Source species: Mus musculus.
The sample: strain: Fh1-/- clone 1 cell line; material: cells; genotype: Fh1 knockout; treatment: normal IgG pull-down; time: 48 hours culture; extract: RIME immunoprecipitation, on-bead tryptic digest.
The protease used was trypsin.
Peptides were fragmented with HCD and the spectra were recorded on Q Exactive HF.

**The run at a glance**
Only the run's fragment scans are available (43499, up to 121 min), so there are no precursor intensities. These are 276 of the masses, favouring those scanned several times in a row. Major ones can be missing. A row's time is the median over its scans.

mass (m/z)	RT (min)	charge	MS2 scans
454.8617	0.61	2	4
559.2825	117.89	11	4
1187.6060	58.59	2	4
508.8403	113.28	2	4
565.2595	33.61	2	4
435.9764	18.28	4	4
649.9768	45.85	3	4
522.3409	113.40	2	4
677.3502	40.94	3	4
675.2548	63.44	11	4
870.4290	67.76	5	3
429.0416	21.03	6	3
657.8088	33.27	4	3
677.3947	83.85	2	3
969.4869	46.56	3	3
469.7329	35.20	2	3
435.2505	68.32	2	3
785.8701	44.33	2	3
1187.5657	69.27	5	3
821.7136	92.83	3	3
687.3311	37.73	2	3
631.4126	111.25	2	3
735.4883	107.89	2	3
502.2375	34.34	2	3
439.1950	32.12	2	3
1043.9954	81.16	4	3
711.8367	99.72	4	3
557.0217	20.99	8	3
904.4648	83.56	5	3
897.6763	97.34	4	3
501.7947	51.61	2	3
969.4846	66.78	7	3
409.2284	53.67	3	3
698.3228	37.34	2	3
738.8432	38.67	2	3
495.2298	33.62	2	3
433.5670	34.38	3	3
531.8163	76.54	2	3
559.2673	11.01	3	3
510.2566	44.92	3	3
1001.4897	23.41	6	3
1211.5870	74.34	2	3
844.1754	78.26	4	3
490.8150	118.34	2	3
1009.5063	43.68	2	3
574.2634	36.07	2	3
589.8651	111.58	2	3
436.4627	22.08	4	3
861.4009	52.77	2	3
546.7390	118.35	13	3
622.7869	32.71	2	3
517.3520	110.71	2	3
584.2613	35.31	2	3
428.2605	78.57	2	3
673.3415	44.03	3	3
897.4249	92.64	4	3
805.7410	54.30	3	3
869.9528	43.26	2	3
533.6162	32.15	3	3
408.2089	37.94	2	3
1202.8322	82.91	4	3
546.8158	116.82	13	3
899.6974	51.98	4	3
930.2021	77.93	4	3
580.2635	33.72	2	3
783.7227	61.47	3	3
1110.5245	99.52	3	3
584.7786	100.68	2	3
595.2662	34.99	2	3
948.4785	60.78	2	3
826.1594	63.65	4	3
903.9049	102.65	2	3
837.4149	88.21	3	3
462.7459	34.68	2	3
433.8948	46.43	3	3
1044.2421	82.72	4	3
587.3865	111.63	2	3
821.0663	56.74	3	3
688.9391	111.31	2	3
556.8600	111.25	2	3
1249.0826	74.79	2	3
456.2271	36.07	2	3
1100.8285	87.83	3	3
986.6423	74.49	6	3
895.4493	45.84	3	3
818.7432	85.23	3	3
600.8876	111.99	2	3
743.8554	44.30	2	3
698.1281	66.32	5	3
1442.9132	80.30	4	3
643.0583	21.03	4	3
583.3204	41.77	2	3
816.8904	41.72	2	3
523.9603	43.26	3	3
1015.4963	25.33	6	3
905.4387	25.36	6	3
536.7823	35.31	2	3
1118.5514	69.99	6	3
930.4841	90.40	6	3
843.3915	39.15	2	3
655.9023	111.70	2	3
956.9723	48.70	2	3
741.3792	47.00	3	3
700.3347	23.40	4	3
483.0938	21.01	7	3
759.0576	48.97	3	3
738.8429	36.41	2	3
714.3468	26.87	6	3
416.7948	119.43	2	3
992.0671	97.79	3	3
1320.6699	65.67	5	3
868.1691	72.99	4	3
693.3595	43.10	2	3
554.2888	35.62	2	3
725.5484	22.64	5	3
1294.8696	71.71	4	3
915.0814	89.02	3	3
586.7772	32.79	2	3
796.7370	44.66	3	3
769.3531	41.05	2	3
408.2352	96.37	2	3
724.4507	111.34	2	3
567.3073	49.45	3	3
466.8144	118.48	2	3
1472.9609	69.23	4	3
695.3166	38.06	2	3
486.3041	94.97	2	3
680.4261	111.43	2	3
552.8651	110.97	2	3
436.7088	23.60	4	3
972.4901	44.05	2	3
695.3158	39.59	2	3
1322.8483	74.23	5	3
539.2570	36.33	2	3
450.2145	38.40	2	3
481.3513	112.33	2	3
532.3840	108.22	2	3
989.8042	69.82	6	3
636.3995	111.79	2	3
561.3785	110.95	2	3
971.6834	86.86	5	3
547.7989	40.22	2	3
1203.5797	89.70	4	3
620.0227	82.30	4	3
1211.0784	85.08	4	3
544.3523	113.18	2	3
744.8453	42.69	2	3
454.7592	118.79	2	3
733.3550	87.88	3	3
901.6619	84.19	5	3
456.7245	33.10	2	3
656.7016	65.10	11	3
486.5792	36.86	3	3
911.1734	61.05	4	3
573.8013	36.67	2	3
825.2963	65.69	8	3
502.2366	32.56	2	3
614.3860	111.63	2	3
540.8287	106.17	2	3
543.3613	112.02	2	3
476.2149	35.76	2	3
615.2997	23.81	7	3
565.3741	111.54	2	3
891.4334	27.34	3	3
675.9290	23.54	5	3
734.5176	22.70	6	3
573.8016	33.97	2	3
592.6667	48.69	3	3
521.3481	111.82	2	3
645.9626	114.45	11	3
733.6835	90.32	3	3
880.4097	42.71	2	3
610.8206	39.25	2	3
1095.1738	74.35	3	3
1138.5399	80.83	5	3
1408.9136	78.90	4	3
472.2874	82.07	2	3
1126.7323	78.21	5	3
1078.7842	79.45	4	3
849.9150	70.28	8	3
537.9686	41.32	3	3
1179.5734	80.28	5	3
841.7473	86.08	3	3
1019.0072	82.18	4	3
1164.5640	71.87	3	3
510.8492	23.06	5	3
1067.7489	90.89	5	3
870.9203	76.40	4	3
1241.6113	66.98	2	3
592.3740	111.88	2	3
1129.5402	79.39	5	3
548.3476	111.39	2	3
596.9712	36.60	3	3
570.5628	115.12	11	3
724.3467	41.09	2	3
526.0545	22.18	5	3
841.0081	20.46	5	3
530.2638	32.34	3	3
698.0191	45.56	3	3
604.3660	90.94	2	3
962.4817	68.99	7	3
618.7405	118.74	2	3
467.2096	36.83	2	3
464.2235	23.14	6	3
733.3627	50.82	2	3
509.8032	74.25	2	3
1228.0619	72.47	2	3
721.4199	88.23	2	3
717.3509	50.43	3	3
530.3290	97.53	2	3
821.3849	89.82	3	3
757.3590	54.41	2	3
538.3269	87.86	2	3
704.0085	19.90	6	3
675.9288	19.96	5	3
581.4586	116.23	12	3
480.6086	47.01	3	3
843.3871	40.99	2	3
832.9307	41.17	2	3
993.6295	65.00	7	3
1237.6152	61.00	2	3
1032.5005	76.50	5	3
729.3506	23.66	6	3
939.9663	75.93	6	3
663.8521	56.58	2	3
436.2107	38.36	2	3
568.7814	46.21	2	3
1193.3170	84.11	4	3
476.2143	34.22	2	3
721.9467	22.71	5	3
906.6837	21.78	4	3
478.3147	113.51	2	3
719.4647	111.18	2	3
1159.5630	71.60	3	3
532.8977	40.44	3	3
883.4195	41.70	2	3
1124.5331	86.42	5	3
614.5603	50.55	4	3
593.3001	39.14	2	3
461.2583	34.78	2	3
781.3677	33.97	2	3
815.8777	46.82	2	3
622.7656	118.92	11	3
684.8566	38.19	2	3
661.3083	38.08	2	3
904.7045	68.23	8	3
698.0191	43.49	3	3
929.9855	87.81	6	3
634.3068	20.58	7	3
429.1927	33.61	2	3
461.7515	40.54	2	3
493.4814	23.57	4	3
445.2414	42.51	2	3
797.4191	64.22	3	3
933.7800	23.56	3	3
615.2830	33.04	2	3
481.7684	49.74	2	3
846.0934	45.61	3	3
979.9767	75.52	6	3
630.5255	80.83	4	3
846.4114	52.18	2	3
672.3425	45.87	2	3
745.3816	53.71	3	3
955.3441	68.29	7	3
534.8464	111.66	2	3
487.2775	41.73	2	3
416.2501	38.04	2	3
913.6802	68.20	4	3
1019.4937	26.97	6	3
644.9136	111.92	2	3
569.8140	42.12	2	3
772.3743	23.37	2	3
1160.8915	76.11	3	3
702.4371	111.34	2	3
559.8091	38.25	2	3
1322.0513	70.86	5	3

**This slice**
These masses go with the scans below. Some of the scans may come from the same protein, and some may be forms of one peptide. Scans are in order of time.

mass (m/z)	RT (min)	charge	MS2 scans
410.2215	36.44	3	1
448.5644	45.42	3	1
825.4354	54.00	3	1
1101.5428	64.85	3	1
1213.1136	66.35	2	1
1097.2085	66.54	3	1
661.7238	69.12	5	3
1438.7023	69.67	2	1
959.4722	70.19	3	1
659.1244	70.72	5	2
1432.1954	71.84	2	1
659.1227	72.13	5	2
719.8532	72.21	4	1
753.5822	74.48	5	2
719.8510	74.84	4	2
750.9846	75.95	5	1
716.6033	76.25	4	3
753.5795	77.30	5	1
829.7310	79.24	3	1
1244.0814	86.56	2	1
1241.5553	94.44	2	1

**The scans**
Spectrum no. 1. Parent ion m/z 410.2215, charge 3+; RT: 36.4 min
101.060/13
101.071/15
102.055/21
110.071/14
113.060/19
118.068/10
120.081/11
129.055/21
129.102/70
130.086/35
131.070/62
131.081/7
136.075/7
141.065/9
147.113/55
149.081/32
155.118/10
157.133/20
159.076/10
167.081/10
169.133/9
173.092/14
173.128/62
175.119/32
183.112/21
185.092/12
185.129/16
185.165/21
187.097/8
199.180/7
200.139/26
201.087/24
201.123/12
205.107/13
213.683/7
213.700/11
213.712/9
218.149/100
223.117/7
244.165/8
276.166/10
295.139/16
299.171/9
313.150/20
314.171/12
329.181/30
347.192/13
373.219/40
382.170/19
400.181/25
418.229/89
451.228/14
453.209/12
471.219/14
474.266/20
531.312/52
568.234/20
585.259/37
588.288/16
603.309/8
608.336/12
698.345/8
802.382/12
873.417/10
Sequences that fit:
#1 PSQSANLLAEAK (very strong)
From: Immunoglobulin G-binding protein A (spa, P38507, Staphylococcus aureus), a common contaminant
Ion assignments:
imm Q: 101.071
imm E: 102.055
y1-H2O: 129.102
y1-NH3: 130.086
int. SA-CO: 131.081
int. SA-H2O: 141.065
y1: 147.113
int. LA-CO: 157.133
int. SA: 159.076
b2-H2O: 167.081
int. AE-CO: 173.092
b2: 185.092
int. LA: 185.129
y2-H2O: 200.139
int. AE: 201.087
y2-NH3: 201.123
y2: 218.149
b3-H2O: 295.139
int. ANL: 299.171
b3: 313.150
int. LAE: 314.171
y3-H2O: 329.181
y3: 347.192
b4-H2O: 382.170
b4: 400.181
y4: 418.229
b5-H2O: 453.209
b5: 471.219
y5: 531.312
b6-NH3: 568.234
b6: 585.259
b7: 698.345

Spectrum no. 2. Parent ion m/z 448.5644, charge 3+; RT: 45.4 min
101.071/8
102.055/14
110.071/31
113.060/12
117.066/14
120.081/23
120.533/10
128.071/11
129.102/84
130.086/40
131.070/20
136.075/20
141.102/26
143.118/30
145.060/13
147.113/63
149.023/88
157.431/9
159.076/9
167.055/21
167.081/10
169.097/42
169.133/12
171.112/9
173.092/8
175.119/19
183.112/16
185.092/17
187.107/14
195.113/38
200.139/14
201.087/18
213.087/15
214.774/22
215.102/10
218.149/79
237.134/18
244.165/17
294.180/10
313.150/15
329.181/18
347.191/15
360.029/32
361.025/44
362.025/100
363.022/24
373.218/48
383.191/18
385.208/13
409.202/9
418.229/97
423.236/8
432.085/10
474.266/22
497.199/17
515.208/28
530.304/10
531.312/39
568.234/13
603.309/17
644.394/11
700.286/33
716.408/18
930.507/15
Against scan 1, this peptide measures about 115.03 Da heavier. Recurring here: that scan's y1, y2, y3, y4 and y5. Shifted by that mass: scan 1's b4 to 515.208 (b5 here), b6 to 700.286 (b7 here).
Sequences that fit:
#1 DPSQSANLLAEAK (very strong)
From: Immunoglobulin G-binding protein A (spa, P38507, Staphylococcus aureus), a common contaminant
Ion assignments:
imm Q: 101.071
imm E: 102.055
y1-H2O: 129.102
y1-NH3: 130.086
y1: 147.113
a2: 185.092
y2-H2O: 200.139
b2: 213.087
y2: 218.149
int. PSQ: 313.150
y3-H2O: 329.181
y3: 347.191
int. LAEA: 385.208
y4: 418.229
b5-H2O: 497.199
b5: 515.208
y5: 531.312
b6-H2O: 568.234
y6: 644.394
b7: 700.286

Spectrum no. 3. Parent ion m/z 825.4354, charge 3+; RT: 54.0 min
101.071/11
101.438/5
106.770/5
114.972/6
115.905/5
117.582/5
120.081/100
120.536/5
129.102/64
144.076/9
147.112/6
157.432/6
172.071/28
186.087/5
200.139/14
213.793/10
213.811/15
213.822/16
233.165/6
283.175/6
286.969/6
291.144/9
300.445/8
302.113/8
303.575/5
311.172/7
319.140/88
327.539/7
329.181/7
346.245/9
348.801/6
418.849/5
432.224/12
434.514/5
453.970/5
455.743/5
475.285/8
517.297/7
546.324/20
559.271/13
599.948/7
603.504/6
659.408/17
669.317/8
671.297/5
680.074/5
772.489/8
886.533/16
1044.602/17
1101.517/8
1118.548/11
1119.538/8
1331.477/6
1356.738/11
Sequences that fit:
#1 NGFIQSLKDDPSQSANLLAEAKK (very strong)
From: Immunoglobulin G-binding protein A (spa, P38507, Staphylococcus aureus), a common contaminant
Ion assignments:
imm Q: 101.071
imm F: 120.081
y1-H2O: 129.102
a2: 144.076
y1: 147.112
b2: 172.071
int. AN: 186.087
int. AK: 200.139
a3: 291.144
b3-NH3: 302.113
int. IQS-H2O: 311.172
b3: 319.140
int. IQS: 329.181
y3: 346.245
b4: 432.224
y4: 475.285
y5: 546.324
y6: 659.408
y7: 772.489
y8: 886.533
y10: 1044.602
b10-NH3: 1101.517
b10: 1118.548
y13: 1356.738

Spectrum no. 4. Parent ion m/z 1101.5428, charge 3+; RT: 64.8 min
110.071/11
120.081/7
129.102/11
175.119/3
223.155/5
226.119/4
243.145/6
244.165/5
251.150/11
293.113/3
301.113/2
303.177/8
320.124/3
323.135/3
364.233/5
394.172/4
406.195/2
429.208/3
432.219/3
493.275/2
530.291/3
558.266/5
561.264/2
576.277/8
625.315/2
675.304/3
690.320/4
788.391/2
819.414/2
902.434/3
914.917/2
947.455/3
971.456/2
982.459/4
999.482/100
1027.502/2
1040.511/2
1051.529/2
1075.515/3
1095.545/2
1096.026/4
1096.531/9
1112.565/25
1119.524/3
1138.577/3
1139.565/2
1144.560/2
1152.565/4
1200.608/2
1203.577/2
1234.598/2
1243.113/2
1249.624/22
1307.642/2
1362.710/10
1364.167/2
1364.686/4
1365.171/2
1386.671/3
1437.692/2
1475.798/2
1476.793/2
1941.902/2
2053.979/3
Sequences that fit:
#1 ADNKFNKEQQNAFYEILHLPNLNEEQR (very strong)
From: Immunoglobulin G-binding protein A (spa, P38507, Staphylococcus aureus), a common contaminant
Ion assignments:
imm H: 110.071
imm F: 120.081
y1: 175.119
int. LH-CO: 223.155
int. NK: 243.145
int. LH: 251.150
int. YE: 293.113
b3: 301.113
y2: 303.177
int. ILH: 364.233
int. YEI: 406.195
b4: 429.208
y3: 432.219
int. EILH: 493.275
b5-H2O: 558.266
y4: 561.264
b5: 576.277
y10 2+: 625.315
y5: 675.304
b6: 690.320
y6: 788.391
y7: 902.434
b8: 947.455
y8-NH3: 982.459
y8: 999.482
b17 2+: 1027.502
b9: 1075.515
parent-H2O 3+: 1095.545
b18 2+: 1096.026
b18 2+ M+1: 1096.531
y9: 1112.565
b19 2+: 1152.565
b10: 1203.577
y20-NH3 2+: 1234.598
y20 2+: 1243.113
y10: 1249.624
y11: 1362.710
y22 2+: 1364.167
y12: 1475.798
y12 M+1: 1476.793
b17: 2053.979

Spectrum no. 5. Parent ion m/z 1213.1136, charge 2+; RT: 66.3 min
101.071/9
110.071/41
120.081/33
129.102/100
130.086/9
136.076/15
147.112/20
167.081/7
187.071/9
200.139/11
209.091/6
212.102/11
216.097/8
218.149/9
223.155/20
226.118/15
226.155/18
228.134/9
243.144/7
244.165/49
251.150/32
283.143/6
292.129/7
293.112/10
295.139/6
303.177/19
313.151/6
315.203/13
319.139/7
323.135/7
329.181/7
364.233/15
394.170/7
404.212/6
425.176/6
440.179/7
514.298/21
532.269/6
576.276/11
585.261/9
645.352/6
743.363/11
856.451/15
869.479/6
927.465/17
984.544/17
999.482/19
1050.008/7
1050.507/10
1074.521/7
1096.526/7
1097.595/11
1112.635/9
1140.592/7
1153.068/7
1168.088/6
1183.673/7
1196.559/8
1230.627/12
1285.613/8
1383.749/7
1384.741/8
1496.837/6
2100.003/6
Sequences that fit:
#1 DDPSQSANLLAEAKKLNDAQAPK at M+1 (moderate)
#2 DDPSQSAN(deam)LLAEAKKLNDAQAPK (very weak)
#3 DDPSQ(deam)SANLLAEAKKLNDAQAPK (very weak)
A deamidated peptide is hard to tell from a heavier isotope of the unmodified one.
From: Immunoglobulin G-binding protein A (spa, P38507, Staphylococcus aureus), a common contaminant
Ion assignments (first sequence):
imm Q: 101.071
y1-H2O: 129.102
y1-NH3: 130.086
y1: 147.112
y2-H2O: 226.155
y2: 244.165
int. PSQ-H2O: 295.139
int. PSQ: 313.151
y3: 315.203
int. EAK: 329.181
y5: 514.298
int. PSQSAN: 585.261
y7: 743.363
y8: 856.451
y9: 984.544
y21 2+: 1097.595
y10: 1112.635
y11: 1183.673
y13: 1383.749
y13 M+1: 1384.741
y14: 1496.837

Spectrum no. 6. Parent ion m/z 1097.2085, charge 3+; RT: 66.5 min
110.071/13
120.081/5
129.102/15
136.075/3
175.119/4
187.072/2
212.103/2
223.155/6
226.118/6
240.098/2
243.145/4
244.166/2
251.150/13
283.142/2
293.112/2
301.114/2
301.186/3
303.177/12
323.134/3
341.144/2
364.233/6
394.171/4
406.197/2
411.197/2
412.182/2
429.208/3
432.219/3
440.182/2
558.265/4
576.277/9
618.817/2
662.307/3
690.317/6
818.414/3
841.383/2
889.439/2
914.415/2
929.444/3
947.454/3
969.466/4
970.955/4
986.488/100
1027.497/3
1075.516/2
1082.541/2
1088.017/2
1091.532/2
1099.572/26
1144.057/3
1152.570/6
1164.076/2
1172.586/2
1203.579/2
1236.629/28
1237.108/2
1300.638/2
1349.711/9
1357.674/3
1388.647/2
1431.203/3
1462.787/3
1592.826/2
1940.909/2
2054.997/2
Sequences that fit:
#1 ADNKFNKEQQNAFYEILHLPNLTEEQR (very strong)
From: Immunoglobulin G-binding protein A (spa, P38507, Staphylococcus aureus), a common contaminant
Ion assignments:
imm H: 110.071
imm F: 120.081
imm Y: 136.075
y1: 175.119
b2: 187.072
int. PN: 212.103
int. LH-CO: 223.155
int. NK: 243.145
int. LH: 251.150
int. YE: 293.112
b3: 301.114
y2: 303.177
int. ILH: 364.233
int. YEI: 406.197
b4-H2O: 411.197
b4-NH3: 412.182
b4: 429.208
y3: 432.219
int. FYE: 440.182
b5-H2O: 558.265
b5: 576.277
y10 2+: 618.817
y5: 662.307
b6: 690.317
b7: 818.414
b14-NH3 2+: 841.383
y7: 889.439
b15 2+: 914.415
b8-H2O: 929.444
b8: 947.454
y8-NH3: 969.466
b16 2+: 970.955
y8: 986.488
b17 2+: 1027.497
b9: 1075.516
y9-NH3: 1082.541
parent-NH3 3+: 1091.532
y9: 1099.572
b19-NH3 2+: 1144.057
b19 2+: 1152.570
b10: 1203.579
y10: 1236.629
y11: 1349.711
y22 2+: 1357.674
b12: 1388.647
y23 2+: 1431.203
y12: 1462.787
b16: 1940.909

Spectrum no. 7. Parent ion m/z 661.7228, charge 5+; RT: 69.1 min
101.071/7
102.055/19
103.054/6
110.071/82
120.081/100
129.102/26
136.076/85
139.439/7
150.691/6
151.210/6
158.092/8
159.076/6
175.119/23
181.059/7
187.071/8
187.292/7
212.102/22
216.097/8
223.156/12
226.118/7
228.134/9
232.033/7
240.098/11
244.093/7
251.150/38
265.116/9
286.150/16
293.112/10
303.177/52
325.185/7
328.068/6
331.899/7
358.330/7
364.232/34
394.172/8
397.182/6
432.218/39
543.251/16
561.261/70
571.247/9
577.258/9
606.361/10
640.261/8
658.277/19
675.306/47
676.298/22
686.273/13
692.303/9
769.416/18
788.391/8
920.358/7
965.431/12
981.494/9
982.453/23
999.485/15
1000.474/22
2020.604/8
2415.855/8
Sequences that fit:
#1 ADN(deam)KFNKEQQN(deam)AFYEILHLPNLNEEQR (very weak)
#2 ADN(deam)KFN(deam)KEQQNAFYEILHLPNLNEEQR (very weak)
#3 ADN(deam)KFNKEQQNAFYEILHLPNLNEEQR at M+1 (very weak)
#4 ADN(deam)KFNKEQQ(deam)NAFYEILHLPNLNEEQR (very weak)
From: Immunoglobulin G-binding protein A (spa, P38507, Staphylococcus aureus), a common contaminant, if the peptide is right
Ion assignments (first sequence):
imm Q: 101.071
imm E: 102.055
imm H: 110.071
imm F: 120.081
imm Y: 136.076
y1-NH3: 158.092
a2: 159.076
y1: 175.119
b2: 187.071
int. PN: 212.102
int. QN(deam)-CO: 216.097
int. LH-CO: 223.156
int. NL: 228.134
int. QN(deam): 244.093
int. LH: 251.150
int. YE-CO: 265.116
y2-NH3: 286.150
int. YE: 293.112
y2: 303.177
int. LPN: 325.185
int. ILH: 364.232
y3: 432.218
y4-H2O: 543.251
y4: 561.261
b5: 577.258
y5-NH3: 658.277
y5: 675.306
y6: 788.391
y8-NH3: 982.453
y8: 999.485

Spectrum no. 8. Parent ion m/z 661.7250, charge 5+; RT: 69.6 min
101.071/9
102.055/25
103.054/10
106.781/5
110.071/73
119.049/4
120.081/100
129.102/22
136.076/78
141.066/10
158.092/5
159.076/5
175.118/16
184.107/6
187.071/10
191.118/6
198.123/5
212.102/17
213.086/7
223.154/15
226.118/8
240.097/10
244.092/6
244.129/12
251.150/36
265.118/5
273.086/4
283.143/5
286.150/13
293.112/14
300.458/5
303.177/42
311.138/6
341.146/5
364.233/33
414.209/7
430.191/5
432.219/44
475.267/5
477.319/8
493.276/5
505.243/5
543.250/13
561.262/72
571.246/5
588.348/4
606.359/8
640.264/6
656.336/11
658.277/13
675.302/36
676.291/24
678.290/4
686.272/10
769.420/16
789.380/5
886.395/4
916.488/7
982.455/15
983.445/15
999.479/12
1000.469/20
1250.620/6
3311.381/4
Sequences that fit:
#1 ADN(deam)KFNKEQQNAFYEILHLPNLN(deam)EEQR (weak)
#2 ADNKFNKEQQNAFYEILHLPNLN(deam)EEQR at M+1 (very weak)
#3 ADNKFNKEQQN(deam)AFYEILHLPNLN(deam)EEQR (very weak)
#4 ADNKFN(deam)KEQQNAFYEILHLPNLN(deam)EEQR (very weak)
From: Immunoglobulin G-binding protein A (spa, P38507, Staphylococcus aureus), a common contaminant, if the peptide is right
Ion assignments (first sequence):
imm Q: 101.071
imm E: 102.055
imm H: 110.071
imm F: 120.081
imm Y: 136.076
y1-NH3: 158.092
a2: 159.076
y1: 175.118
int. PN-CO: 184.107
b2: 187.071
int. PN: 212.102
int. LH-CO: 223.154
int. N(deam)K: 244.129
int. LH: 251.150
int. YE-CO: 265.118
int. FY-CO: 283.143
y2-NH3: 286.150
int. YE: 293.112
y2: 303.177
int. FY: 311.138
int. ILH: 364.233
y3-H2O: 414.209
b4: 430.191
y3: 432.219
int. ILHL: 477.319
int. EILH: 493.276
int. N(deam)KFN: 505.243
y4-H2O: 543.250
y4: 561.262
y5-H2O: 658.277
y5: 676.291
y7-NH3: 886.395
y8-H2O: 982.455
y8-NH3: 983.445
y8: 1000.469
y10: 1250.620

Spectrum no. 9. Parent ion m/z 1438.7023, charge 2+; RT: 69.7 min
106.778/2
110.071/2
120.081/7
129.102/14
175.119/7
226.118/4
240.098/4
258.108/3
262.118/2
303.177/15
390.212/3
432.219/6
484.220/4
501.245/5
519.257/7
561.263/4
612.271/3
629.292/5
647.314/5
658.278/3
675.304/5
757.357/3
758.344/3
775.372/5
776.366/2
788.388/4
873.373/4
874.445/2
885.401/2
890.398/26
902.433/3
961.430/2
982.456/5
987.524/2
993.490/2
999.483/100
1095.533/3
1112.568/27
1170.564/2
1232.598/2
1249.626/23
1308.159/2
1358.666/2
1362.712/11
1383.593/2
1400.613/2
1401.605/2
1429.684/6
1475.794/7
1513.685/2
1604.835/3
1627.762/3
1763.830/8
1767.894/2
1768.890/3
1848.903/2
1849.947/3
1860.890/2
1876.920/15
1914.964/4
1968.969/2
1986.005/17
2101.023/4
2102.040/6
Sequences that fit:
#1 FNKEQQN(deam)AFYEILHLPNLNEEQR at M+1 (strong)
From: Immunoglobulin G-binding protein A (spa, P38507, Staphylococcus aureus), a common contaminant
Ion assignments:
imm H: 110.071
imm F: 120.081
y1: 175.119
int. EQ-H2O: 240.098
int. EQ: 258.108
b2: 262.118
y2: 303.177
b3: 390.212
y3: 432.219
b4-H2O: 501.245
b4: 519.257
y4: 561.263
b5: 647.314
y5-NH3: 658.278
y5: 675.304
b12 2+: 757.357
b6-NH3: 758.344
b6: 775.372
y6: 788.388
b7-NH3: 873.373
y7-NH3: 885.401
b7: 890.398
y7: 902.433
b8: 961.430
y8-NH3: 982.456
y8: 999.483
y9-NH3: 1095.533
y9: 1112.568
y19-NH3 2+: 1170.564
y10-NH3: 1232.598
y10: 1249.626
y11: 1362.712
b11-NH3: 1383.593
b11: 1400.613
b11 M+1: 1401.605
parent-NH3 2+: 1429.684
y12: 1475.794
b12: 1513.685
y13: 1604.835
b14: 1763.830
y14: 1767.894
y14 M+1: 1768.890
b15: 1876.920
y15: 1914.964
y16-NH3: 1968.969
y16: 1986.005
y17: 2101.023
y17 M+1: 2102.040

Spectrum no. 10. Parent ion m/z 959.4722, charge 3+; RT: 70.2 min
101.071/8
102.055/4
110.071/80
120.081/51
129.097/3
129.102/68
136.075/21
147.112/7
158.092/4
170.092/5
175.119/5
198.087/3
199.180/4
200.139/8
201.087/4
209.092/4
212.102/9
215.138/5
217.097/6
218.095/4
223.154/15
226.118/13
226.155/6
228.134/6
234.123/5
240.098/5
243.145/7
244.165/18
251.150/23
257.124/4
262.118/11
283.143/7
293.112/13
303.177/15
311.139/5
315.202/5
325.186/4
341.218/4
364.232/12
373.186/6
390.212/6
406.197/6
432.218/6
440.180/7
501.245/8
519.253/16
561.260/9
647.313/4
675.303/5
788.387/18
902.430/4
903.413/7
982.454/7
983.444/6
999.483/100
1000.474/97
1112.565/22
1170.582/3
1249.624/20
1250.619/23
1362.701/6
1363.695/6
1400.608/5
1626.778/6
Sequences that fit:
#1 FNKEQQN(deam)AFYEILHLPNLNEEQR at M+1 (strong)
From: Immunoglobulin G-binding protein A (spa, P38507, Staphylococcus aureus), a common contaminant
Ion assignments:
imm Q: 101.071
imm E: 102.055
imm H: 110.071
imm F: 120.081
imm Y: 136.075
y1-NH3: 158.092
y1: 175.119
int. NL-CO: 200.139
int. PN: 212.102
int. LH-CO: 223.154
int. NL: 228.134
a2: 234.123
int. NK: 243.145
int. LH: 251.150
int. QQ: 257.124
b2: 262.118
int. FY-CO: 283.143
int. YE: 293.112
y2: 303.177
int. FY: 311.139
int. LPN: 325.186
int. ILH: 364.232
b3-NH3: 373.186
b3: 390.212
int. YEI: 406.197
y3: 432.218
int. FYE: 440.180
b4-H2O: 501.245
b4: 519.253
y4: 561.260
b5: 647.313
y5: 675.303
y6: 788.387
y7: 902.430
y8-NH3: 982.454
y8: 999.483
y9: 1112.565
y10: 1249.624
y10 M+1: 1250.619
y11: 1362.701
y11 M+1: 1363.695
b11: 1400.608
b13: 1626.778

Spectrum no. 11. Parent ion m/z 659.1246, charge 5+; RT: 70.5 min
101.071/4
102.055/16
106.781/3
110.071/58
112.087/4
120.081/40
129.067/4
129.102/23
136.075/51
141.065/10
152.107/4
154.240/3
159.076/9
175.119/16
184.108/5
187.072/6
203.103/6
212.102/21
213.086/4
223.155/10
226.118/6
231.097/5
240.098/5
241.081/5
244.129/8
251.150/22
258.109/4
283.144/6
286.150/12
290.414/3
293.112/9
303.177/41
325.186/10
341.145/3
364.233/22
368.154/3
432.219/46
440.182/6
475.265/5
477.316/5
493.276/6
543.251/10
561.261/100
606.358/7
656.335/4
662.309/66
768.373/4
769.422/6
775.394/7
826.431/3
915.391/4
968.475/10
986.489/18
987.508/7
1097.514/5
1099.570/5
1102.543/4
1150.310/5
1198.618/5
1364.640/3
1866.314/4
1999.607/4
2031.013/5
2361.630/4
Sequences that fit:
#1 ADN(deam)KFNKEQQN(deam)AFYEILHLPNLTEEQR (very weak)
#2 ADNKFN(deam)KEQQN(deam)AFYEILHLPNLTEEQR (very weak)
#3 ADNKFNKEQQ(deam)N(deam)AFYEILHLPNLTEEQR (very weak)
#4 ADNKFNKEQ(deam)QN(deam)AFYEILHLPNLTEEQR (very weak)
The doubt is over which residue is modified.
From: Immunoglobulin G-binding protein A (spa, P38507, Staphylococcus aureus), a common contaminant, if the peptide is right
Ion assignments (first sequence):
imm Q: 101.071
imm E: 102.055
imm H: 110.071
imm R-NH3: 112.087
imm F: 120.081
imm Y: 136.075
a2: 159.076
y1: 175.119
int. PN-CO: 184.108
b2: 187.072
int. TE-CO: 203.103
int. PN: 212.102
int. TE-H2O: 213.086
int. LH-CO: 223.155
int. TE: 231.097
int. EQ-H2O: 240.098
int. N(deam)K: 244.129
int. LH: 251.150
int. EQ: 258.109
y2-NH3: 286.150
int. YE: 293.112
y2: 303.177
int. LPN: 325.186
int. ILH: 364.233
y3: 432.219
int. FYE: 440.182
int. ILHL: 477.316
int. EILH: 493.276
y4-H2O: 543.251
y4: 561.261
y5: 662.309
y6: 775.394
y8-H2O: 968.475
y8: 986.489
y9: 1099.570

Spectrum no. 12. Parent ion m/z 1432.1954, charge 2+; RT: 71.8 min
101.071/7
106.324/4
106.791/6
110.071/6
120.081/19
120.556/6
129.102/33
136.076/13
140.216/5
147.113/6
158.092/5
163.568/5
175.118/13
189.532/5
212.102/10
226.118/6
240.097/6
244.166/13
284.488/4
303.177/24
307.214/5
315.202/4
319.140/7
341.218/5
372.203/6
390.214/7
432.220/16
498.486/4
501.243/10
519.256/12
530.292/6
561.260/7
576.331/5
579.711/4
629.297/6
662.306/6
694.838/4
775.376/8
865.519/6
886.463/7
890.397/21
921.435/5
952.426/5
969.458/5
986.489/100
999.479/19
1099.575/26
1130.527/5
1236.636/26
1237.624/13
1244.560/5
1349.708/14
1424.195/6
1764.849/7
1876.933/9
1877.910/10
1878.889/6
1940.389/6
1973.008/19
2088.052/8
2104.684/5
Sequences that fit:
#1 FNKEQQN(deam)AFYEILHLPNLTEEQR at M+1 (strong)
From: Immunoglobulin G-binding protein A (spa, P38507, Staphylococcus aureus), a common contaminant
Ion assignments:
imm Q: 101.071
imm H: 110.071
imm F: 120.081
imm Y: 136.076
y1-NH3: 158.092
y1: 175.118
int. PN: 212.102
y2: 303.177
b3-H2O: 372.203
b3: 390.214
y3: 432.220
b4-H2O: 501.243
b4: 519.256
y4: 561.260
b5-H2O: 629.297
y5: 662.306
b6: 775.376
b7: 890.397
y8-NH3: 969.458
y8: 986.489
y9: 1099.575
y10: 1236.636
y11: 1349.708
b15: 1876.933
y16: 1973.008

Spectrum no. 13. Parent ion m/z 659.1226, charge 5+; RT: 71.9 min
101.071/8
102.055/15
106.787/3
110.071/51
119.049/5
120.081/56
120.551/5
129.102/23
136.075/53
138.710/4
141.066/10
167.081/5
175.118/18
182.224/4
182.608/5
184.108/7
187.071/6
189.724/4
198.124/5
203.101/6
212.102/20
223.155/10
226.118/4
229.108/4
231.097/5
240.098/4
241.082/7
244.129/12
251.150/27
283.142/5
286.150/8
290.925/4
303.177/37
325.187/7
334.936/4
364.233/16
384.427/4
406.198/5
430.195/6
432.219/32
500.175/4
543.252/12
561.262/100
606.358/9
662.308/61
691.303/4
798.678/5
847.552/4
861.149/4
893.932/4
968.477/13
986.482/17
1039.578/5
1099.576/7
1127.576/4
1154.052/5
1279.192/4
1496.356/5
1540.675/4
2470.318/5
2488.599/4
Sequences that fit:
#1 ADN(deam)KFNKEQQN(deam)AFYEILHLPNLTEEQR (very weak)
#2 ADN(deam)KFNKEQQNAFYEILHLPNLTEEQR at M+1 (very weak)
#3 ADN(deam)KFNKEQQ(deam)NAFYEILHLPNLTEEQR (very weak)
#4 ADN(deam)KFNKEQ(deam)QNAFYEILHLPNLTEEQR (very weak)
From: Immunoglobulin G-binding protein A (spa, P38507, Staphylococcus aureus), a common contaminant, if the peptide is right
Ion assignments (first sequence):
imm Q: 101.071
imm E: 102.055
imm H: 110.071
imm F: 120.081
imm Y: 136.075
y1: 175.118
int. PN-CO: 184.108
b2: 187.071
int. TE-CO: 203.101
int. PN: 212.102
int. LH-CO: 223.155
int. TE: 231.097
int. N(deam)K: 244.129
int. LH: 251.150
y2-NH3: 286.150
y2: 303.177
int. LPN: 325.187
int. ILH: 364.233
int. YEI: 406.198
b4: 430.195
y3: 432.219
y4-H2O: 543.252
y4: 561.262
y5: 662.308
b6: 691.303
y8-H2O: 968.477
y8: 986.482
y9: 1099.576

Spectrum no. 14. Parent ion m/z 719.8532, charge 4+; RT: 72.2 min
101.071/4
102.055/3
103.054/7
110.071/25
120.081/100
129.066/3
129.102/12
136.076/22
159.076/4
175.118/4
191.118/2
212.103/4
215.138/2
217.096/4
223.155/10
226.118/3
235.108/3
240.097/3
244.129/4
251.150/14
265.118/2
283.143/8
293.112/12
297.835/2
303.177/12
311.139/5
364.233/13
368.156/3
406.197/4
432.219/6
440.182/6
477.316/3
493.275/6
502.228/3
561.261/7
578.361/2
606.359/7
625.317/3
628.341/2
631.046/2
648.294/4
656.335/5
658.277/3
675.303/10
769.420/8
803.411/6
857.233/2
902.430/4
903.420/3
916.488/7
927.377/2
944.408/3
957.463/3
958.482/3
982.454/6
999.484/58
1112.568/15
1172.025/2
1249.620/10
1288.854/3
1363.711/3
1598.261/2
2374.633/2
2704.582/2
Sequences that fit:
#1 FN(deam)KEQQNAFYEILHLPNLNEEQR at M+1 (weak)
#2 FN(deam)KEQQN(deam)AFYEILHLPNLNEEQR (very weak)
From: Immunoglobulin G-binding protein A (spa, P38507, Staphylococcus aureus), a common contaminant, if the peptide is right
Ion assignments (first sequence):
imm Q: 101.071
imm E: 102.055
imm H: 110.071
imm F: 120.081
imm Y: 136.076
y1: 175.118
int. PN: 212.103
int. LH-CO: 223.155
a2: 235.108
int. N(deam)K: 244.129
int. LH: 251.150
int. YE-CO: 265.118
int. FY-CO: 283.143
int. YE: 293.112
y2: 303.177
int. FY: 311.139
int. ILH: 364.233
int. YEI: 406.197
y3: 432.219
int. FYE: 440.182
int. ILHL: 477.316
int. EILH: 493.275
b4-H2O: 502.228
y4: 561.261
y10 2+: 625.317
b5: 648.294
y5-NH3: 658.277
y5: 675.303
y7: 902.430
b8-NH3: 944.408
y8-NH3: 982.454
y8: 999.484
y9: 1112.568
y10: 1249.620

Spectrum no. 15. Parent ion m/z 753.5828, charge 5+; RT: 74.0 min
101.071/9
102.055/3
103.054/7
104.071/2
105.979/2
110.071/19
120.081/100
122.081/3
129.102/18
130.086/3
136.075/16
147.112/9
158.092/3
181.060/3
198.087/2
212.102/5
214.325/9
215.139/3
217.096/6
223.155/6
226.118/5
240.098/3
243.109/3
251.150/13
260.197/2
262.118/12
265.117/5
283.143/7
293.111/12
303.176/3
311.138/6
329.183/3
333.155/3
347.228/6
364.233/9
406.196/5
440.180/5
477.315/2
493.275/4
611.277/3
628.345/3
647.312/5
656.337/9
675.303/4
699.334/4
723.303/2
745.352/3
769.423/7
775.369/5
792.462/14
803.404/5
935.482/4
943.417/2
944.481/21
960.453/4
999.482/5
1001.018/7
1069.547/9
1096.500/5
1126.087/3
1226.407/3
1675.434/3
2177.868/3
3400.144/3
Sequences that fit:
#1 FNKEQQNAFYEILHLPN(deam)LNEEQRNGFIQSLK at M+1 (moderate)
#2 FNKEQQN(deam)AFYEILHLPNLNEEQRN(deam)GFIQSLK (very weak)
From: Immunoglobulin G-binding protein A (spa, P38507, Staphylococcus aureus), a common contaminant
Ion assignments (first sequence):
imm Q: 101.071
imm E: 102.055
imm H: 110.071
imm F: 120.081
y1-H2O: 129.102
y1-NH3: 130.086
imm Y: 136.075
y1: 147.112
int. LH-CO: 223.155
int. QN: 243.109
int. LH: 251.150
y2: 260.197
b2: 262.118
int. YE-CO: 265.117
int. FY-CO: 283.143
int. YE: 293.111
int. FY: 311.138
int. IQS: 329.183
int. NAF: 333.155
y3: 347.228
int. ILH: 364.233
int. YEI: 406.196
int. FYE: 440.180
int. ILHL: 477.315
int. EILH: 493.275
b5: 647.312
b6: 775.369
y7: 792.462
y16-H2O 2+: 935.482
b8-NH3: 943.417
y16 2+: 944.481
b8: 960.453
y17 2+: 1001.018
y18 2+: 1069.547
y19 2+: 1126.087

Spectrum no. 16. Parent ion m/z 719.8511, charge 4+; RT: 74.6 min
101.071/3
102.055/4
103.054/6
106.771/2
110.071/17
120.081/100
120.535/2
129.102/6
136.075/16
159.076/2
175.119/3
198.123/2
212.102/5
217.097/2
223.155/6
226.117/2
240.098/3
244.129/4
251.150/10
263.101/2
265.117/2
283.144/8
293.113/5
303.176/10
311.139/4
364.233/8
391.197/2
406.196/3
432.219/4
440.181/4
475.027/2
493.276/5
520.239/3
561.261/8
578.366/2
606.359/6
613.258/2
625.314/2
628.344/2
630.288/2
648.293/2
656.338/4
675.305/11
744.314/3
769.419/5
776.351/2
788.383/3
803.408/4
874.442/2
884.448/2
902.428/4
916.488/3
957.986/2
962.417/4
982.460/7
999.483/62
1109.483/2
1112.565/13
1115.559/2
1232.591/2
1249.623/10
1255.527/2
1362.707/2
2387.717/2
Compared with scan 4, the neutral mass is about 426.23 Da lighter. The peaks in common include that scan's y5, y6, y7, y8, y9, y10, y10 2+ and y11.
Sequences that fit:
#1 FN(deam)KEQQN(deam)AFYEILHLPNLNEEQR (strong)
From: Immunoglobulin G-binding protein A (spa, P38507, Staphylococcus aureus), a common contaminant
Ion assignments:
imm Q: 101.071
imm E: 102.055
imm H: 110.071
imm F: 120.081
imm Y: 136.075
y1: 175.119
int. PN: 212.102
int. LH-CO: 223.155
int. N(deam)K: 244.129
int. LH: 251.150
b2: 263.101
int. YE-CO: 265.117
int. FY-CO: 283.144
int. YE: 293.113
y2: 303.176
int. FY: 311.139
int. ILH: 364.233
b3: 391.197
int. YEI: 406.196
y3: 432.219
int. FYE: 440.181
int. EILH: 493.276
b4: 520.239
y4: 561.261
y10 2+: 625.314
b5-H2O: 630.288
b5: 648.293
y5: 675.305
b6: 776.351
y6: 788.383
y14 2+: 884.448
y7: 902.428
y15 2+: 957.986
b8: 962.417
y8-NH3: 982.460
y8: 999.483
b9: 1109.483
y9: 1112.565
y10-NH3: 1232.591
y10: 1249.623
b10-NH3: 1255.527
y11: 1362.707

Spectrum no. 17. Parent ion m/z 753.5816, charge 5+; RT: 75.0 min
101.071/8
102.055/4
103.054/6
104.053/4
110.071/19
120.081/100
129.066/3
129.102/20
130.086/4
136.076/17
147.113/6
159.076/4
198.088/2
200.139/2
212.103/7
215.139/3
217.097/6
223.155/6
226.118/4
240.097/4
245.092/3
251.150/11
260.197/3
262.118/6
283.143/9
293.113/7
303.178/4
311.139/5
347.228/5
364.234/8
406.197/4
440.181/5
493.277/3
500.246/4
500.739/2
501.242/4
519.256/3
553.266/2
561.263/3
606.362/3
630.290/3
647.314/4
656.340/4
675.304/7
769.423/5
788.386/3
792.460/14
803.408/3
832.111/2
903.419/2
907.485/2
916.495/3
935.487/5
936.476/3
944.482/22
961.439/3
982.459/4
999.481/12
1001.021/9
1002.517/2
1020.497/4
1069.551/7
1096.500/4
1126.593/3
Sequences that fit:
#1 FNKEQQN(deam)AFYEILHLPNLNEEQRN(deam)GFIQSLK (weak)
#2 FNKEQQ(deam)NAFYEILHLPNLNEEQRN(deam)GFIQSLK (very weak)
#3 FNKEQQNAFYEILHLPNLNEEQRN(deam)GFIQSLK at M+1 (very weak)
From: Immunoglobulin G-binding protein A (spa, P38507, Staphylococcus aureus), a common contaminant
Ion assignments (first sequence):
imm Q: 101.071
imm E: 102.055
imm H: 110.071
imm F: 120.081
y1-H2O: 129.102
y1-NH3: 130.086
imm Y: 136.076
y1: 147.113
int. PN: 212.103
int. LH-CO: 223.155
b2-NH3: 245.092
int. LH: 251.150
y2: 260.197
b2: 262.118
int. FY-CO: 283.143
int. YE: 293.113
int. FY: 311.139
y3: 347.228
int. ILH: 364.234
int. YEI: 406.197
int. FYE: 440.181
int. EILH: 493.277
int. NKEQ: 500.246
b4-H2O: 501.242
b4: 519.256
int. FYEI: 553.266
b5-NH3: 630.290
b5: 647.314
y7: 792.460
y8: 907.485
y16 2+: 944.482
b8: 961.439
y17 2+: 1001.021
y18 2+: 1069.551

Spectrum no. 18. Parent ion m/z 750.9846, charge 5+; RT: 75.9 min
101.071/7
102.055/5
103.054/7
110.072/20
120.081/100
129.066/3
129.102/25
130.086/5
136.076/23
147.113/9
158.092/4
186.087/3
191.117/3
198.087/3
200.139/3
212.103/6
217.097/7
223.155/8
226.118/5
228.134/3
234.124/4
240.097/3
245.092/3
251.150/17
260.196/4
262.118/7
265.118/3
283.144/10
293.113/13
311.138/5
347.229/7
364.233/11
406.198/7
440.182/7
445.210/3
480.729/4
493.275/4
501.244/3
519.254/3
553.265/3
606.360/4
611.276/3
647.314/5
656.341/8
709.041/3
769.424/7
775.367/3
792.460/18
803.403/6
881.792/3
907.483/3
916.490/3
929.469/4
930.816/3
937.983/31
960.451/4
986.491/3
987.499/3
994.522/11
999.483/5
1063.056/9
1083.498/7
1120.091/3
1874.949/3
Sequences that fit:
#1 FNKEQQNAFYEILHLPNLTEEQRN(deam)GFIQSLK at M+1 (strong)
From: Immunoglobulin G-binding protein A (spa, P38507, Staphylococcus aureus), a common contaminant
Ion assignments:
imm Q: 101.071
imm E: 102.055
imm H: 110.072
imm F: 120.081
y1-H2O: 129.102
y1-NH3: 130.086
imm Y: 136.076
y1: 147.113
int. NA-CO: 158.092
int. NA: 186.087
int. NL-CO: 200.139
int. PN: 212.103
int. LH-CO: 223.155
int. NL: 228.134
a2: 234.124
b2-NH3: 245.092
int. LH: 251.150
y2: 260.196
b2: 262.118
int. YE-CO: 265.118
int. FY-CO: 283.144
int. YE: 293.113
int. FY: 311.138
y3: 347.229
int. ILH: 364.233
int. YEI: 406.198
int. FYE: 440.182
b7 2+: 445.210
b8 2+: 480.729
int. EILH: 493.275
b4-H2O: 501.244
b4: 519.254
int. FYEI: 553.265
b5: 647.314
y18 3+: 709.041
b6: 775.367
y7: 792.460
y22 3+: 881.792
y8: 907.483
b15-H2O 2+: 929.469
y23 3+: 930.816
y16 2+: 937.983
b8: 960.451
y17 2+: 994.522
y18 2+: 1063.056
y16: 1874.949

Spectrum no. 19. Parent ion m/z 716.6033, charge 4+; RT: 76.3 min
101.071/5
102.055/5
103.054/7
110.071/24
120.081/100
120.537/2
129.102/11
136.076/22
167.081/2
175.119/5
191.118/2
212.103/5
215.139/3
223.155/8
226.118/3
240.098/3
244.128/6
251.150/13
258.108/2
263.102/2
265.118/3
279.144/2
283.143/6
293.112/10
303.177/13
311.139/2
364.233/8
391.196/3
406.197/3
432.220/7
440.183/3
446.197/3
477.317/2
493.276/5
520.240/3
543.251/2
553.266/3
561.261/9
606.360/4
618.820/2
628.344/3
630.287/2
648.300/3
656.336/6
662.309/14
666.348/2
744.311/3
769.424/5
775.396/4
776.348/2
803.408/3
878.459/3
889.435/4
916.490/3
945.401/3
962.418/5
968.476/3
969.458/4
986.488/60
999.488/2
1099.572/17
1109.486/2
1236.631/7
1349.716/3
Compared with scan 6, this peptide measures about 426.22 Da lighter. Shared peaks include scan 6's y3, y5, y7, y8, y9, y10, y10 2+ and y11. Shifted by that mass: that scan's b12 to 962.418 (b8 here).
Sequences that fit:
#1 FN(deam)KEQQN(deam)AFYEILHLPNLTEEQR (strong)
#2 FN(deam)KEQQ(deam)NAFYEILHLPNLTEEQR (very weak)
The doubt is over which residue is modified.
From: Immunoglobulin G-binding protein A (spa, P38507, Staphylococcus aureus), a common contaminant
Ion assignments (first sequence):
imm Q: 101.071
imm E: 102.055
imm H: 110.071
imm F: 120.081
imm Y: 136.076
y1: 175.119
int. PN: 212.103
int. LT: 215.139
int. LH-CO: 223.155
int. EQ-H2O: 240.098
int. N(deam)K: 244.128
int. LH: 251.150
int. EQ: 258.108
b2: 263.102
int. YE-CO: 265.118
int. FY-CO: 283.143
int. YE: 293.112
y2: 303.177
int. FY: 311.139
int. ILH: 364.233
b3: 391.196
int. YEI: 406.197
y3: 432.220
int. FYE: 440.183
b7 2+: 446.197
int. ILHL: 477.317
int. EILH: 493.276
b4: 520.240
y4-H2O: 543.251
int. FYEI: 553.266
y4: 561.261
y10 2+: 618.820
b5-H2O: 630.287
b5: 648.300
y5: 662.309
y6: 775.396
b6: 776.348
y7: 889.435
b8-NH3: 945.401
b8: 962.418
y8-H2O: 968.476
y8-NH3: 969.458
y8: 986.488
y9: 1099.572
b9: 1109.486
y10: 1236.631
y11: 1349.716

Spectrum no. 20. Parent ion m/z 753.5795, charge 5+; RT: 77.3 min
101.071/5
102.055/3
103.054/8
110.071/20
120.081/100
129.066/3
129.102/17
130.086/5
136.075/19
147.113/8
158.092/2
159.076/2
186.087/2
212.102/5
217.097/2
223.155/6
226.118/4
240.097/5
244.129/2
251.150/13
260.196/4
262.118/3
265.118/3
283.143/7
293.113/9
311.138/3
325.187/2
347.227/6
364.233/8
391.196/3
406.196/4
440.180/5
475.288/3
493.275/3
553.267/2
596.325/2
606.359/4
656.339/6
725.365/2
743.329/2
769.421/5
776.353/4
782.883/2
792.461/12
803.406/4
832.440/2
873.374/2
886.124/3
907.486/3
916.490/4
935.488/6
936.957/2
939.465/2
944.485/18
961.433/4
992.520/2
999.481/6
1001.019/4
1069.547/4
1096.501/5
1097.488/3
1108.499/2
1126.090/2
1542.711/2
Sequences that fit:
#1 FN(deam)KEQQNAFYEILHLPNLNEEQRN(deam)GFIQSLK (weak)
#2 FNKEQ(deam)QNAFYEILHLPNLNEEQRN(deam)GFIQSLK (very weak)
#3 FNKEQQ(deam)NAFYEILHLPNLNEEQRN(deam)GFIQSLK (very weak)
The doubt is over which residue is modified.
From: Immunoglobulin G-binding protein A (spa, P38507, Staphylococcus aureus), a common contaminant
Ion assignments (first sequence):
imm Q: 101.071
imm E: 102.055
imm H: 110.071
imm F: 120.081
y1-H2O: 129.102
y1-NH3: 130.086
imm Y: 136.075
y1: 147.113
int. NA-CO: 158.092
int. NA: 186.087
int. PN: 212.102
int. LH-CO: 223.155
int. N(deam)K: 244.129
int. LH: 251.150
y2: 260.196
int. YE-CO: 265.118
int. FY-CO: 283.143
int. YE: 293.113
int. FY: 311.138
int. LPN: 325.187
y3: 347.227
int. ILH: 364.233
b3: 391.196
int. YEI: 406.196
int. FYE: 440.180
y4: 475.288
int. EILH: 493.275
int. FYEI: 553.267
y10 2+: 596.325
y12 2+: 725.365
b6: 776.353
y7: 792.461
b7-NH3: 873.374
y22 3+: 886.124
y8: 907.486
y16 2+: 944.485
b8: 961.433
y17 2+: 1001.019
y18 2+: 1069.547
b9: 1108.499
y19 2+: 1126.090

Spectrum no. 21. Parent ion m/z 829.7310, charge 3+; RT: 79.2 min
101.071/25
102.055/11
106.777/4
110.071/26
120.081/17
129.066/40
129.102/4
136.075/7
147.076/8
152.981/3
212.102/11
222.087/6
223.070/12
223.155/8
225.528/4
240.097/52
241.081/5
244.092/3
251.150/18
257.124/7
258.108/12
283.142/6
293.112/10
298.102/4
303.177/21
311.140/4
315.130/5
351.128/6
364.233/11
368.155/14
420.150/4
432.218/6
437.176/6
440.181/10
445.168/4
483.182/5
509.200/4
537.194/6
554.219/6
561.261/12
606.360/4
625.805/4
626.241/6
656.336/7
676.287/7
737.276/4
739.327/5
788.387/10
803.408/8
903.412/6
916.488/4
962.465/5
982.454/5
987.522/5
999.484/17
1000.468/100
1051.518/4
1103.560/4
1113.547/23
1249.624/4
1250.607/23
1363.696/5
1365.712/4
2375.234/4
Relative to scan 16, the neutral mass is about 389.20 Da lighter. Shared peaks include that scan's y2, y3 and y4.
Sequences that fit:
#1 EQQN(deam)AFYEILHLPNLN(deam)EEQR (weak)
#2 EQQN(deam)AFYEILHLPN(deam)LNEEQR (very weak)
The doubt is over which residue is modified.
From: Immunoglobulin G-binding protein A (spa, P38507, Staphylococcus aureus), a common contaminant
Ion assignments (first sequence):
imm Q: 101.071
a1: 102.055
imm H: 110.071
imm F: 120.081
imm Y: 136.075
int. PN: 212.102
int. LH-CO: 223.155
b2-H2O: 240.097
b2-NH3: 241.081
int. QN(deam): 244.092
int. LH: 251.150
int. QQ: 257.124
b2: 258.108
int. FY-CO: 283.142
int. YE: 293.112
y2: 303.177
int. FY: 311.140
int. QN(deam)A: 315.130
int. ILH: 364.233
b3-H2O: 368.155
y3: 432.218
int. FYE: 440.181
b4-H2O: 483.182
b5-H2O: 554.219
y4: 561.261
y10 2+: 625.805
y5: 676.287
y13 2+: 803.408
y7: 903.412
y8-H2O: 982.454
y8: 1000.468
y17 2+: 1051.518
y9: 1113.547
y10: 1250.607
y11: 1363.696

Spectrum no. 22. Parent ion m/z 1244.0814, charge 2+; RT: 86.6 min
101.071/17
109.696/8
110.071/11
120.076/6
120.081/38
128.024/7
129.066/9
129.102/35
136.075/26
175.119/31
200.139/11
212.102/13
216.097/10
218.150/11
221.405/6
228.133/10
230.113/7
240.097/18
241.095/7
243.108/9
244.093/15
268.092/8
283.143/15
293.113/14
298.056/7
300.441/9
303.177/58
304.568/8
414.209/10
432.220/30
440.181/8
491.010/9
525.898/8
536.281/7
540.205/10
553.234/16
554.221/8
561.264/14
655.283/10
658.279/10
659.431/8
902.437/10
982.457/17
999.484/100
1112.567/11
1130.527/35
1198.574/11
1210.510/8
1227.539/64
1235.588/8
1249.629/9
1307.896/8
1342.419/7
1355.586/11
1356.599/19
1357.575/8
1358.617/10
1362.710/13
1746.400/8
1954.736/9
Sequences that fit:
#1 EQQ(deam)NAFYEILHLPNLNEEQR at M+1 (moderate)
From: Immunoglobulin G-binding protein A (spa, P38507, Staphylococcus aureus), a common contaminant, if the peptide is right
Ion assignments:
imm Q: 101.071
imm H: 110.071
imm F: 120.081
imm Y: 136.075
y1: 175.119
int. NL-CO: 200.139
int. PN: 212.102
int. Q(deam)N-CO: 216.097
int. NL: 228.133
a2: 230.113
b2-H2O: 240.097
int. Q(deam)N: 244.093
int. YE: 293.113
y2: 303.177
y3-H2O: 414.209
y3: 432.220
int. FYE: 440.181
b5-H2O: 554.221
y4: 561.264
y5-NH3: 658.279
y7: 902.437
y8-NH3: 982.457
y8: 999.484
y9: 1112.567
y10: 1249.629
y11: 1362.710

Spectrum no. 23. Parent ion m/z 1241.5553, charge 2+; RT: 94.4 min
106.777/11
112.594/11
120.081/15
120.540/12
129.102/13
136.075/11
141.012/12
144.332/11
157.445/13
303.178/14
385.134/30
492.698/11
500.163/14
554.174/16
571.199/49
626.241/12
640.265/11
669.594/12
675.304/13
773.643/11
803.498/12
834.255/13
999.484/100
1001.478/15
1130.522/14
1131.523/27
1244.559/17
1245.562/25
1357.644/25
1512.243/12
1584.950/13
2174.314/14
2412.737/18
Sequences that fit:
#1 EQ(deam)QN(deam)AFYEILNMPNLNEEQR (weak)
#2 EQQ(deam)N(deam)AFYEILNMPNLNEEQR (very weak)
#3 EQ(deam)QNAFYEILNMPNLNEEQR at M+1 (very weak)
#4 EQ(deam)Q(deam)NAFYEILNMPNLNEEQR (very weak)
From: Immunoglobulin G-binding protein A (spa, P38507, Staphylococcus aureus), a common contaminant, if the peptide is right
Ion assignments (first sequence):
imm F: 120.081
imm Y: 136.075
y2: 303.178
y5: 675.304
y8: 999.484
y9: 1130.522
y10: 1244.559
y10 M+1: 1245.562
y11: 1357.644

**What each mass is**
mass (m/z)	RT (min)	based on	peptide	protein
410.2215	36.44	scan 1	PSQSANLLAEAK	spa of Staphylococcus aureus, a contaminant
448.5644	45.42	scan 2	DPSQSANLLAEAK	spa of Staphylococcus aureus, a contaminant
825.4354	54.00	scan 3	NGFIQSLKDDPSQSANLLAEAKK	spa of Staphylococcus aureus, a contaminant
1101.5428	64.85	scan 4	ADNKFNKEQQNAFYEILHLPNLNEEQR	spa of Staphylococcus aureus, a contaminant
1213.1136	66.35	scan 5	DDPSQSANLLAEAKKLNDAQAPK at M+1 (uncertain)	spa of Staphylococcus aureus, a contaminant
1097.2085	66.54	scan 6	ADNKFNKEQQNAFYEILHLPNLTEEQR	spa of Staphylococcus aureus, a contaminant
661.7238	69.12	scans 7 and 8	ADN(deam)KFNKEQQNAFYEILHLPNLN(deam)EEQR (only a guess)	spa of Staphylococcus aureus, a contaminant, if the peptide is right
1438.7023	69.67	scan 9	FNKEQQN(deam)AFYEILHLPNLNEEQR at M+1	spa of Staphylococcus aureus, a contaminant
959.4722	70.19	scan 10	FNKEQQN(deam)AFYEILHLPNLNEEQR at M+1	spa of Staphylococcus aureus, a contaminant
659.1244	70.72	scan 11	ADN(deam)KFNKEQQN(deam)AFYEILHLPNLTEEQR (only a guess)	spa of Staphylococcus aureus, a contaminant, if the peptide is right
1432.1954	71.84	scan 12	FNKEQQN(deam)AFYEILHLPNLTEEQR at M+1	spa of Staphylococcus aureus, a contaminant
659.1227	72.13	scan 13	ADN(deam)KFNKEQQN(deam)AFYEILHLPNLTEEQR (only a guess)	spa of Staphylococcus aureus, a contaminant, if the peptide is right
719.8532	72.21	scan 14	FN(deam)KEQQNAFYEILHLPNLNEEQR at M+1 (uncertain)	spa of Staphylococcus aureus, a contaminant, if the peptide is right
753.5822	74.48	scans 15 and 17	FNKEQQNAFYEILHLPN(deam)LNEEQRNGFIQSLK at M+1 (modification uncertain)	spa of Staphylococcus aureus, a contaminant
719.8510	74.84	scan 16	FN(deam)KEQQN(deam)AFYEILHLPNLNEEQR	spa of Staphylococcus aureus, a contaminant
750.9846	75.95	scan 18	FNKEQQNAFYEILHLPNLTEEQRN(deam)GFIQSLK at M+1	spa of Staphylococcus aureus, a contaminant
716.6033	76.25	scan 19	FN(deam)KEQQN(deam)AFYEILHLPNLTEEQR (site uncertain)	spa of Staphylococcus aureus, a contaminant
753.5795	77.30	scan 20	FN(deam)KEQQNAFYEILHLPNLNEEQRN(deam)GFIQSLK (site uncertain)	spa of Staphylococcus aureus, a contaminant
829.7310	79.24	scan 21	EQQN(deam)AFYEILHLPNLN(deam)EEQR (site uncertain)	spa of Staphylococcus aureus, a contaminant
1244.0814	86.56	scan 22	EQQ(deam)NAFYEILHLPNLNEEQR at M+1 (uncertain)	spa of Staphylococcus aureus, a contaminant, if the peptide is right
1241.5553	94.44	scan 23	EQ(deam)QN(deam)AFYEILNMPNLNEEQR (only a guess)	spa of Staphylococcus aureus, a contaminant, if the peptide is right

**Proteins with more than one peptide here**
- Scans 1, 2, 3, 4, 5, 6, 9, 10, 12, 15, 16, 17, 18, 19, 20 and 21: 11 peptides of Immunoglobulin G-binding protein A (spa, P38507, Staphylococcus aureus), a common contaminant. These scans cover residues 181-203 and 212-304 of its 508 residues. Scans 7, 8, 11, 13, 14, 22 and 23 may belong here too.